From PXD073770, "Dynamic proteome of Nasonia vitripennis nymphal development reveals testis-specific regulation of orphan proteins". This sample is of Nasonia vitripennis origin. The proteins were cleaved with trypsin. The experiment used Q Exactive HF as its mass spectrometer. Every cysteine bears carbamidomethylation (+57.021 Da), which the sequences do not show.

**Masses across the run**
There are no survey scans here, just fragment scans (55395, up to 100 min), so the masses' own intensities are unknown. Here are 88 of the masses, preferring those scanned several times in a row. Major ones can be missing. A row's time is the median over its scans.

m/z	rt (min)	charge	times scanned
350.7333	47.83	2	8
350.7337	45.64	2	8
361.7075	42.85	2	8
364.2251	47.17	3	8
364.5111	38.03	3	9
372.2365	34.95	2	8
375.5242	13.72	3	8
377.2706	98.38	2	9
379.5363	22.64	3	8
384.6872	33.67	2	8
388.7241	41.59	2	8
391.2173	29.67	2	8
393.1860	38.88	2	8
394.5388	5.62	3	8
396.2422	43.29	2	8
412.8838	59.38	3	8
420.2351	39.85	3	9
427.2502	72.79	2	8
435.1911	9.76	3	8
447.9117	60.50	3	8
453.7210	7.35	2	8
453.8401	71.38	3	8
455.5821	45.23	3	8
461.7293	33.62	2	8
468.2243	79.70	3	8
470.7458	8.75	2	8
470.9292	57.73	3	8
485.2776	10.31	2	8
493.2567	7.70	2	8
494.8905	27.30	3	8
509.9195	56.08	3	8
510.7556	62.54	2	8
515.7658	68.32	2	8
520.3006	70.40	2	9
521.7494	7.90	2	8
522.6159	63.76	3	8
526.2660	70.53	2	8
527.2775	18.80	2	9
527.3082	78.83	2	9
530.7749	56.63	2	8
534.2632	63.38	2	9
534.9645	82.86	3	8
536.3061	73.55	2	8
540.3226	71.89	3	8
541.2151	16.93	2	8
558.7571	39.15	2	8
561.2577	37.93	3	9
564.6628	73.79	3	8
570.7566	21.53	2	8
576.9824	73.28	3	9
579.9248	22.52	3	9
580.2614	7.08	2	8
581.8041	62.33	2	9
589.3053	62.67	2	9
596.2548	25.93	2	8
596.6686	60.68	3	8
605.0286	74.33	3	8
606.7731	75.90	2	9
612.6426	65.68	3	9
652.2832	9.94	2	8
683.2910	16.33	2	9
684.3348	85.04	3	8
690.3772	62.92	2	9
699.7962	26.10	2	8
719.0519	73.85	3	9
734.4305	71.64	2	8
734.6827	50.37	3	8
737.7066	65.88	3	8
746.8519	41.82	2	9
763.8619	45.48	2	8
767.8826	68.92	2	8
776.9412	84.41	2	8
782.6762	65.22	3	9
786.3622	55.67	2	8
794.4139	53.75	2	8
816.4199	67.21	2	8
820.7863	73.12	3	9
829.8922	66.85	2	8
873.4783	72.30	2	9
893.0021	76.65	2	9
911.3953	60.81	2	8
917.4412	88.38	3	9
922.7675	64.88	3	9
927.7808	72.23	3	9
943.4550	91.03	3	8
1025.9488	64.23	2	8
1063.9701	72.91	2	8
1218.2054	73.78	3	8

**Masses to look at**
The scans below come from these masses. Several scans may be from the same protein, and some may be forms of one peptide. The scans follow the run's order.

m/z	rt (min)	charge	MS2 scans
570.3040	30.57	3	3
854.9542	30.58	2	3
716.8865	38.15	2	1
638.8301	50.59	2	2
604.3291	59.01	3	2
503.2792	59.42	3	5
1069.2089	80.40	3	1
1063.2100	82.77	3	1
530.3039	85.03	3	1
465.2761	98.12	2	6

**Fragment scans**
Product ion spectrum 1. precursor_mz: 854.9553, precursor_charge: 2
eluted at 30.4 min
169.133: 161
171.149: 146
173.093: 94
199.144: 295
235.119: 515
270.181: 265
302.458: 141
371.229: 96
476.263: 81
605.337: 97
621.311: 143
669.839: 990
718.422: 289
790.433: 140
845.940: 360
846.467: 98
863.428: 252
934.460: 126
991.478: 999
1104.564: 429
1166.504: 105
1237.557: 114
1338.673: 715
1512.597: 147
Candidates:
1. VVATPHLGASTAEAQTR, 0.99
Source protein: D-3-phosphoglycerate dehydrogenase (100116297, A0A7M7G255)
Peak labels: y10 991.478, y13^2+ 669.839, y13 1338.673, int(PH) 235.119, y11 1104.564, prec-H2O^2+ 845.940, b2 199.144, b7 718.422, b3 270.181, y8 863.428, a2 171.149, y12^2+ 621.311, y9 934.460, b6 605.337, b4 371.229, int(AT) 173.093, int(PHLGA) 476.263

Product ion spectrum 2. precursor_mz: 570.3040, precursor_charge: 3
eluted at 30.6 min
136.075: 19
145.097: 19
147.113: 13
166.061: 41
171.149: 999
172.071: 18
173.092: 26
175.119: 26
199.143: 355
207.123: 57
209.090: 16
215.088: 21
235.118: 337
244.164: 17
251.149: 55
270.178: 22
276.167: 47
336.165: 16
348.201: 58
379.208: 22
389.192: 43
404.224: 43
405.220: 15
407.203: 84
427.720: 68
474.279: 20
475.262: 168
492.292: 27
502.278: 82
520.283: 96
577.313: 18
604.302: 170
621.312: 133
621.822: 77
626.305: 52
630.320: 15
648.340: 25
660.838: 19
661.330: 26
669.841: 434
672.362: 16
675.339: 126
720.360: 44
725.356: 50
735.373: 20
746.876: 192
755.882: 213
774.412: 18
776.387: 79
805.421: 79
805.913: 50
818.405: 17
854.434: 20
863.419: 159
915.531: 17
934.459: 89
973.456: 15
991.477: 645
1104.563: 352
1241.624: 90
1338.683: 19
The same neutral mass as scan 1, at another charge and at about the same time. The peaks in common include scan 1's b3, y8, y9, y10, y11, y12^2+, y13 and y13^2+.
Candidates:
1. VVATPHLGASTAEAQTR, 0.99
Source protein: D-3-phosphoglycerate dehydrogenase (100116297, A0A7M7G255)
Peak labels: a2 171.149, y10 991.477, y13^2+ 669.841, b2 199.143, y11 1104.563, int(PH) 235.118, y15^2+ 755.882, y15-H2O^2+ 746.876, y5 604.302, y4 475.262, y8 863.419, y12^2+ 621.312, y6 675.339, y12 1241.624, y9 934.459, int(ATPH) 407.203, y16^2+ 805.421, y7 776.387, int(PHL) 348.201, int(PH-CO) 207.123, int(HL) 251.149, y2 276.167, y14^2+ 720.360, y3 404.224, int(AT) 173.092, y13-NH3^2+ 661.330, y1 175.119, int(HLGA) 379.208, b3 270.178, int(AT-CO) 145.097, y13-H2O^2+ 660.838, y13 1338.683, int(TPH) 336.165, int(PHLG) 405.220, y10-H2O 973.456

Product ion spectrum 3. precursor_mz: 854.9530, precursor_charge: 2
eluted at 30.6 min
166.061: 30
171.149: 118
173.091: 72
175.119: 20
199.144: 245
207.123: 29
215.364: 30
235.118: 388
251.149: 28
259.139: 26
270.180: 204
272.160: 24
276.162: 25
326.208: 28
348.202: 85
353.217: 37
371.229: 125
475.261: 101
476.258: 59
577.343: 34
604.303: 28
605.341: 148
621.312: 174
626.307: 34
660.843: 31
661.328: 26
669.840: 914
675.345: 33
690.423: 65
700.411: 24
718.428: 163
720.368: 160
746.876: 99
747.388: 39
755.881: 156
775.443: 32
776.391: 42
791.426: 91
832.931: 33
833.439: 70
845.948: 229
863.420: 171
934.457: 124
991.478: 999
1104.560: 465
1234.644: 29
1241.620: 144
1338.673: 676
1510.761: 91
The same neutral mass as scan 2, at another charge and at about the same time. The peaks in common include scan 2's y10, y11, y12, y12^2+, y13, y13^2+, y14^2+ and y15^2+.
Candidates:
1. VVATPHLGASTAEAQTR, 0.99
Source protein: D-3-phosphoglycerate dehydrogenase (100116297, A0A7M7G255)
Peak labels: y10 991.478, y13^2+ 669.840, y13 1338.673, y11 1104.560, int(PH) 235.118, b2 199.144, prec-H2O^2+ 845.948, b3 270.180, y12^2+ 621.312, y8 863.420, b7 718.428, y14^2+ 720.368, y15^2+ 755.881, b6 605.341, y12 1241.620, b4 371.229, y9 934.457, a2 171.149, y4 475.261, y15-H2O^2+ 746.876, y15 1510.761, int(PHL) 348.202, int(AT) 173.091, int(PHLGA) 476.258, y7 776.391, b4-H2O 353.217, a6 577.343, y6 675.345, b8 775.443, y13-H2O^2+ 660.843, b13 1234.644, int(PH-CO) 207.123, int(HL) 251.149, y5 604.303, y2-NH3 259.139, y13-NH3^2+ 661.328, y2 276.162, b7-H2O 700.411, int(VAT) 272.160, y1 175.119

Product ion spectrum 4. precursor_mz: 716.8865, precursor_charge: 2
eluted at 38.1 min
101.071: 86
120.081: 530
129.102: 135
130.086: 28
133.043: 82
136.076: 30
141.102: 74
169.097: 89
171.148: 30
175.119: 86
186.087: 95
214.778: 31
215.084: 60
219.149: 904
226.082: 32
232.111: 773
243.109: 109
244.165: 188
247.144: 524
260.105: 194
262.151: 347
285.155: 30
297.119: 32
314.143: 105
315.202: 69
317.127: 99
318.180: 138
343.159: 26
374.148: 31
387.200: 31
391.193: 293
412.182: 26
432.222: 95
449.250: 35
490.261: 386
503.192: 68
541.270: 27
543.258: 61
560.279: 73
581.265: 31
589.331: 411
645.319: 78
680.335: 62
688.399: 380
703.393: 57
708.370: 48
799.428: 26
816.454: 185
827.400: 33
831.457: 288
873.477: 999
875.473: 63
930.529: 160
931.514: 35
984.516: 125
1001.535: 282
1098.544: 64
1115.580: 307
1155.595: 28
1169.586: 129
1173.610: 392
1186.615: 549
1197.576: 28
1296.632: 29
Candidates:
1. FVANQGQVVVESR, 0.90
Source protein: D-3-phosphoglycerate dehydrogenase (100116297, A0A7M7G255)
Peak labels: y8 873.477, a2 219.149, y11 1186.615, Imm-F 120.081, b2 247.144, y5 589.331, y4 490.261, y6 688.399, y2 262.151, y10 1115.580, y3 391.193, y9 1001.535, y7 816.454, b3 318.180, y11-NH3 1169.586, y9-NH3 984.516, int(NQ) 243.109, int(ANQ) 314.143, int(AN) 186.087, b4 432.222, y1 175.119, Imm-Q 101.071, b5 560.279, y10-NH3 1098.544, b5-NH3 543.258, prec-NH3^2+ 708.370, b8-NH3 827.400, int(VAN) 285.155, y7-NH3 799.428
Likely also present: CVGGEVGATSSLAPK, 2+, precursor 716.86. Ions: y2 244.165, b2 260.105, y3 315.202, b3 317.127, b4 374.148, b5 503.192, y7 703.393, y9 831.457, y10 930.529, y13 1173.610

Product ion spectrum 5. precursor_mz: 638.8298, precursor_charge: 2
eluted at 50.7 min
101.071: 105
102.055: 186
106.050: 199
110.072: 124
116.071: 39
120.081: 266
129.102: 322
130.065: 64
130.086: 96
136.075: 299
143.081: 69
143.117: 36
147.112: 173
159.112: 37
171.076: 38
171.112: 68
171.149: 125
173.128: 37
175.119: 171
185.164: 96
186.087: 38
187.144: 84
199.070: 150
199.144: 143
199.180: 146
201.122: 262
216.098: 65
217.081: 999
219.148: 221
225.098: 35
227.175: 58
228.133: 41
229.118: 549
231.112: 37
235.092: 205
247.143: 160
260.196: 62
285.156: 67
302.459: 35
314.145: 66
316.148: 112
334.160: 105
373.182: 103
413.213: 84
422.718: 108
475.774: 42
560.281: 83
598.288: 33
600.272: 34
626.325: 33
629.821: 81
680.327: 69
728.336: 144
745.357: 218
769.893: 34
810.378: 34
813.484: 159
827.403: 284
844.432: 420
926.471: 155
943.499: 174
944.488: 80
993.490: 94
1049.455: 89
Candidates:
1. FVANQGQVVVES, 0.99
Source protein: D-3-phosphoglycerate dehydrogenase (100116297, A0A7M7G255)
Peak labels: y2-H2O 217.081, int(VE) 229.118, b8 844.432, b8-NH3 827.403, Imm-F 120.081, int(VE-CO) 201.122, a2 219.148, b7 745.357, y2 235.092, y1 106.050, Imm-E 102.055, b9 943.499, b2 247.143, b9-NH3 926.471, b7-NH3 728.336, int(VV) 199.144, int(VV-CO) 171.149, y3-H2O 316.148, y3 334.160, Imm-Q 101.071, int(VANQ) 413.213, b5 560.281, prec-H2O^2+ 629.821, int(VA) 171.112, int(VAN) 285.156, int(ANQ) 314.145, int(QV) 228.133, int(AN) 186.087, int(VA-CO) 143.117, b6-NH3 600.272

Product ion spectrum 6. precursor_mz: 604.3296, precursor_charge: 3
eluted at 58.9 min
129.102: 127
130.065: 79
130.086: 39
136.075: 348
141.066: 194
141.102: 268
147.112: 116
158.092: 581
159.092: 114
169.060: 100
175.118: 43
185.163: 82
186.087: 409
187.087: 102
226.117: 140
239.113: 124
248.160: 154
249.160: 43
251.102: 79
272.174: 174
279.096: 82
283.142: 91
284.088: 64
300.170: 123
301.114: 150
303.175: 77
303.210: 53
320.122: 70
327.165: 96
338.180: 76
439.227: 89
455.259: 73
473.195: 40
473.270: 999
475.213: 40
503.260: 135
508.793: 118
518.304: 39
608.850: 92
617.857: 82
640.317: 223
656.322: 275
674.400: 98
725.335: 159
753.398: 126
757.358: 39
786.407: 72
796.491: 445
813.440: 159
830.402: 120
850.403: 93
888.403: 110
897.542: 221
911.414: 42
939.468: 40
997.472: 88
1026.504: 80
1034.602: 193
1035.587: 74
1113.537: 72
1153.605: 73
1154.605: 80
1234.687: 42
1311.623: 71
Candidates:
1. NADYITVHTPLIPQTK, 0.99
Source protein: D-3-phosphoglycerate dehydrogenase (100116297, A0A7M7G255)
Peak labels: y4 473.270, a2 158.092, y7 796.491, b2 186.087, Imm-Y 136.075, y8 897.542, y9 1034.602, y14^2+ 813.440, y2 248.160, b3 301.114, int(PQ) 226.117, y1-H2O 129.102, int(HT) 239.113, y9-H2O^2+ 508.793, y1 147.112, b2-NH3 169.060, y12^2+ 674.400, int(PQT) 327.165, y11-H2O^2+ 608.850, int(TVHT) 439.227, b9-H2O 997.472, y11^2+ 617.857, int(DY) 279.096, int(DY-CO) 251.102, int(TVH) 338.180, y4-H2O 455.259, b3-NH3 284.088, y1-NH3 130.086
Likely also present: LWSNPTSSWIHAEQR, 3+, precursor 604.63. Ions: y1 175.118, b2 300.170, y2 303.175, y5 640.317, y6 753.398, y8 1026.504, y9 1113.537

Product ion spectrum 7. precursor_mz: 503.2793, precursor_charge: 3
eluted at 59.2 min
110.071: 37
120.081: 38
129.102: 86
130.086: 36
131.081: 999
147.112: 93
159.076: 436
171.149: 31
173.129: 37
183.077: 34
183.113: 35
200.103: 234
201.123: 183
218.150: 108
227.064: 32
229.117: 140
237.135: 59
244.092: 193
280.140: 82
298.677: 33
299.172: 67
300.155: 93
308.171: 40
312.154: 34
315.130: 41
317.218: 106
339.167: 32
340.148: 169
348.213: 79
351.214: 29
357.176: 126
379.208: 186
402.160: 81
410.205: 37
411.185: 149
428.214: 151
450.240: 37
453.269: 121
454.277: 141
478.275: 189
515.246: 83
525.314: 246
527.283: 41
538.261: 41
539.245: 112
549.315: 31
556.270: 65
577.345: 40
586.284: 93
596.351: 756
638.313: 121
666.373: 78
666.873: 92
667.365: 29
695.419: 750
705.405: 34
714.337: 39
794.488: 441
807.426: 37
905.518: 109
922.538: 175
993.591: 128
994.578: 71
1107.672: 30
Candidates:
1. SAQDLAQVVAAHVAK, 0.99
Source protein: D-3-phosphoglycerate dehydrogenase (100116297, A0A7M7G255)
Peak labels: a2 131.081, y6 596.351, y7 695.419, y8 794.488, b2 159.076, y5 525.314, int(AQ) 200.103, int(QD) 244.092, int(VAAH) 379.208, y2-NH3 201.123, y9 922.538, int(AQDL) 428.214, y4 454.277, int(DL) 229.117, y10 993.591, int(QDL) 357.176, y9-NH3^2+ 453.269, y9-NH3 905.518, y2 218.150, y3 317.218, b6 586.284, y1 147.112, int(DLA) 300.155, y13-NH3^2+ 666.873, y1-H2O 129.102, b5 515.246, int(AAH) 280.140, b4 402.160, y7^2+ 348.213, y13-H2O^2+ 666.373, int(AQV) 299.172, int(HV) 237.135, int(AQD) 315.130, int(AHV) 308.171, b7 714.337, Imm-H 110.071, y1-NH3 130.086, y6^2+ 298.677

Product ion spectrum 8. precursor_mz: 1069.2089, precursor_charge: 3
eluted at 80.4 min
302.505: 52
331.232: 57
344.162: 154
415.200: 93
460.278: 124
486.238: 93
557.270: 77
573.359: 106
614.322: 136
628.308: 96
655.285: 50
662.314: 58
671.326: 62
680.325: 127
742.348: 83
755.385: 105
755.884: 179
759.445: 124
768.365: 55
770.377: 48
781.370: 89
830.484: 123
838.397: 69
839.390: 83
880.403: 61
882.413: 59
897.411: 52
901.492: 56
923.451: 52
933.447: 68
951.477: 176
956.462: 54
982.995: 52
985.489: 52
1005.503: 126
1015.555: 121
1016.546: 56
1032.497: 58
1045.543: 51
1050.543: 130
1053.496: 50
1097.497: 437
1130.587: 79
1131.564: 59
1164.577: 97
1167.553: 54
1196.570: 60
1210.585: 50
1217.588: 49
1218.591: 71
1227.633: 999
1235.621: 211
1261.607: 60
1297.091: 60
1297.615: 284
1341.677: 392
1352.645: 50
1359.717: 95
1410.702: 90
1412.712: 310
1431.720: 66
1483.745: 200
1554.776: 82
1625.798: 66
Candidates:
1. SDKYSVTGIVNAPVM(ox)AAAANPDNAAWIELAK via the M+2 peak, 0.98
Source protein: D-3-phosphoglycerate dehydrogenase (100116297, A0A7M7G255)
Peak labels: y11 1227.633, y12 1341.677, y13 1412.712, b12 1235.621, y14 1483.745, b9 951.477, int(PVM(ox)) 344.162, y11^2+ 614.322, b10 1050.543, b6 680.325, y6 759.445, y4 460.278, y7 830.484, y9 1015.555, y5 573.359, b11 1164.577, int(APVM(ox)) 415.200, int(PVM(ox)AA) 486.238, b7 781.370, y15 1554.776, y10 1130.587, int(PVM(ox)AAA) 557.270, b12-NH3 1218.591, b8 838.397, b14 1431.720, y16 1625.798, b6-H2O 662.314, y3 331.232, b19-NH3^2+ 923.451, int(PDNAAW) 655.285

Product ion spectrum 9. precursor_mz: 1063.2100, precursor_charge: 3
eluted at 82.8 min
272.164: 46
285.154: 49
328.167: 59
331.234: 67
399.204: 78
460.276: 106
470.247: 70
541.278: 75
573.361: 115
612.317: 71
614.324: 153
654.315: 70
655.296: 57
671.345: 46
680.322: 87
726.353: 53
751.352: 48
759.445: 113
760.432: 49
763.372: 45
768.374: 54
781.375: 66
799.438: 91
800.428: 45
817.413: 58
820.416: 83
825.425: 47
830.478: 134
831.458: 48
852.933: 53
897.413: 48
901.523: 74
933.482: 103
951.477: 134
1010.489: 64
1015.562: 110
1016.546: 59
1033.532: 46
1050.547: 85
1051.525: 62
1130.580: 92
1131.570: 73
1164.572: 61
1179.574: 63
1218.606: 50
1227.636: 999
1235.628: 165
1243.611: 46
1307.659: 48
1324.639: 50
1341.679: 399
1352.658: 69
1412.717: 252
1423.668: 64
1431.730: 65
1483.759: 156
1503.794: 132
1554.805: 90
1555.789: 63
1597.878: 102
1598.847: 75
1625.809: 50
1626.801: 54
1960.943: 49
Candidates:
1. SDKYSVTGIVNAPVMAAAANPDNAAWIELAK, 0.99
Source protein: D-3-phosphoglycerate dehydrogenase (100116297, A0A7M7G255)
Peak labels: y11 1227.636, y12 1341.679, y13 1412.717, b12 1235.628, y14 1483.759, y11^2+ 614.324, b9 951.477, y7 830.478, y5 573.361, y6 759.445, y9 1015.562, y4 460.276, b9-H2O 933.482, y10 1130.580, y15 1554.805, b6 680.322, b10 1050.547, int(APVM) 399.204, int(PVMAAA) 541.278, y8 901.523, int(PVMAA) 470.247, y3 331.234, b7 781.375, b14 1431.730, b24^2+ 1179.574, b11 1164.572, int(PVM) 328.167, b16^2+ 817.413, y16 isotope 1626.801, b17^2+ 852.933, y12-NH3 1324.639, b12-NH3 1218.606, y16 1625.809, int(VNA) 285.154, b20 1960.943, y12^2+ 671.345, b10-NH3 1033.532, b7-H2O 763.372

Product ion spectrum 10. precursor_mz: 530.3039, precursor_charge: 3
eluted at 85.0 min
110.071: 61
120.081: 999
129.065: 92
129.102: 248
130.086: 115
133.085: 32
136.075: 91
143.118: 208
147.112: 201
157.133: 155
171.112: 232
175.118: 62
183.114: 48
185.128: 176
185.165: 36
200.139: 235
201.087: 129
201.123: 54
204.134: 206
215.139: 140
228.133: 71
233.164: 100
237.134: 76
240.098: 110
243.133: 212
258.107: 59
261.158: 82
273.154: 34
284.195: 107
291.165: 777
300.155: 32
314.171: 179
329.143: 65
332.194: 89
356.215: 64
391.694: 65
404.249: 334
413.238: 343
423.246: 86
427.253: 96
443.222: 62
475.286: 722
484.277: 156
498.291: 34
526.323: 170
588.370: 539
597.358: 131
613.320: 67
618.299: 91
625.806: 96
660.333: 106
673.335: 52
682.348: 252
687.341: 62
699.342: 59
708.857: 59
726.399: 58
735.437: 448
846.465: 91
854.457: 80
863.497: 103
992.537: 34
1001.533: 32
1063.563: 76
Candidates:
1. VAIEIAEQFLAISGK, 0.99
Source protein: D-3-phosphoglycerate dehydrogenase (100116297, A0A7M7G255)
Peak labels: Imm-F 120.081, y3 291.165, y5 475.286, y6 588.370, y7 735.437, b4 413.238, y4 404.249, y1-H2O 129.102, b2 171.112, int(IE) 243.133, a2 143.118, y2 204.134, y1 147.112, int(AIE) 314.171, int(AI) 185.128, b5 526.323, int(AI-CO) 157.133, int(IE-CO) 215.139, b6 597.358, int(AE) 201.087, y1-NH3 130.086, int(EQ-H2O) 240.098, b3 284.195, y8 863.497, int(FL-CO) 233.164, int(AIEI) 427.253, y8-NH3 846.465, int(FLA) 332.194, y8-H2O^2+ 423.246, int(FL) 261.158, b8 854.457, int(AEQ) 329.143, int(IEI) 356.215, int(EQ) 258.107, b7 726.399, int(IS) 201.123, int(IS-H2O) 183.114, y3-H2O 273.154, y9 992.537, b9 1001.533

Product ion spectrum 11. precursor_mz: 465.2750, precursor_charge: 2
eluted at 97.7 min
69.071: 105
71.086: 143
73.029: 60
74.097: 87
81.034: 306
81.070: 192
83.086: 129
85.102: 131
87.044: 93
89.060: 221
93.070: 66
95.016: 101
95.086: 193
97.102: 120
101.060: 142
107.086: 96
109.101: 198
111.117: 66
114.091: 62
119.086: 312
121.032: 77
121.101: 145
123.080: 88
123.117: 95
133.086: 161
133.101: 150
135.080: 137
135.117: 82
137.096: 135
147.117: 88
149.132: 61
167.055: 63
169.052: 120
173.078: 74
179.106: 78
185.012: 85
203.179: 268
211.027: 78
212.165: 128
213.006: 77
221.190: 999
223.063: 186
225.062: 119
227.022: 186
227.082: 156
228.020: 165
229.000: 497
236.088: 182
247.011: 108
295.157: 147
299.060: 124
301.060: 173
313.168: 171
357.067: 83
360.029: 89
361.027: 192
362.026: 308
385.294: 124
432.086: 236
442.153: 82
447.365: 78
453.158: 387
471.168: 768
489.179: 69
Candidates:
1. IAALSIADR, 0.55
Source protein: Probable ATP-dependent RNA helicase spindle-E (A0A7M7H7X9), if the peptide is right
Peak labels: no assignments

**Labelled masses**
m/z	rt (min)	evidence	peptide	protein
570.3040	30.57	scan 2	VVATPHLGASTAEAQTR	D-3-phosphoglycerate dehydrogenase (A0A7M7G255)
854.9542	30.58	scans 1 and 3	VVATPHLGASTAEAQTR	D-3-phosphoglycerate dehydrogenase (A0A7M7G255)
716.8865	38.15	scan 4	FVANQGQVVVESR	D-3-phosphoglycerate dehydrogenase (A0A7M7G255)
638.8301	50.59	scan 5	FVANQGQVVVES	D-3-phosphoglycerate dehydrogenase (A0A7M7G255)
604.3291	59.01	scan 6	NADYITVHTPLIPQTK	D-3-phosphoglycerate dehydrogenase (A0A7M7G255)
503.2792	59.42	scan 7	SAQDLAQVVAAHVAK	D-3-phosphoglycerate dehydrogenase (A0A7M7G255)
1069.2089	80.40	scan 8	SDKYSVTGIVNAPVM(ox)AAAANPDNAAWIELAK via the M+2 peak	D-3-phosphoglycerate dehydrogenase (A0A7M7G255)
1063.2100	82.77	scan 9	SDKYSVTGIVNAPVMAAAANPDNAAWIELAK	D-3-phosphoglycerate dehydrogenase (A0A7M7G255)
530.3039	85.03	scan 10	VAIEIAEQFLAISGK	D-3-phosphoglycerate dehydrogenase (A0A7M7G255)
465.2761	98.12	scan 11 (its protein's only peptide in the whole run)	IAALSIADR (uncertain)	Probable ATP-dependent RNA helicase spindle-E (A0A7M7H7X9), if the peptide is right (rests on one peptide)

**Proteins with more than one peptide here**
- Scans 1, 2, 3, 4, 5, 6, 7, 8, 9 and 10: 7 peptides of D-3-phosphoglycerate dehydrogenase (100116297, A0A7M7G255). These scans cover residues 198-213, 280-342, 351-363 and 465-479 of its 511 residues.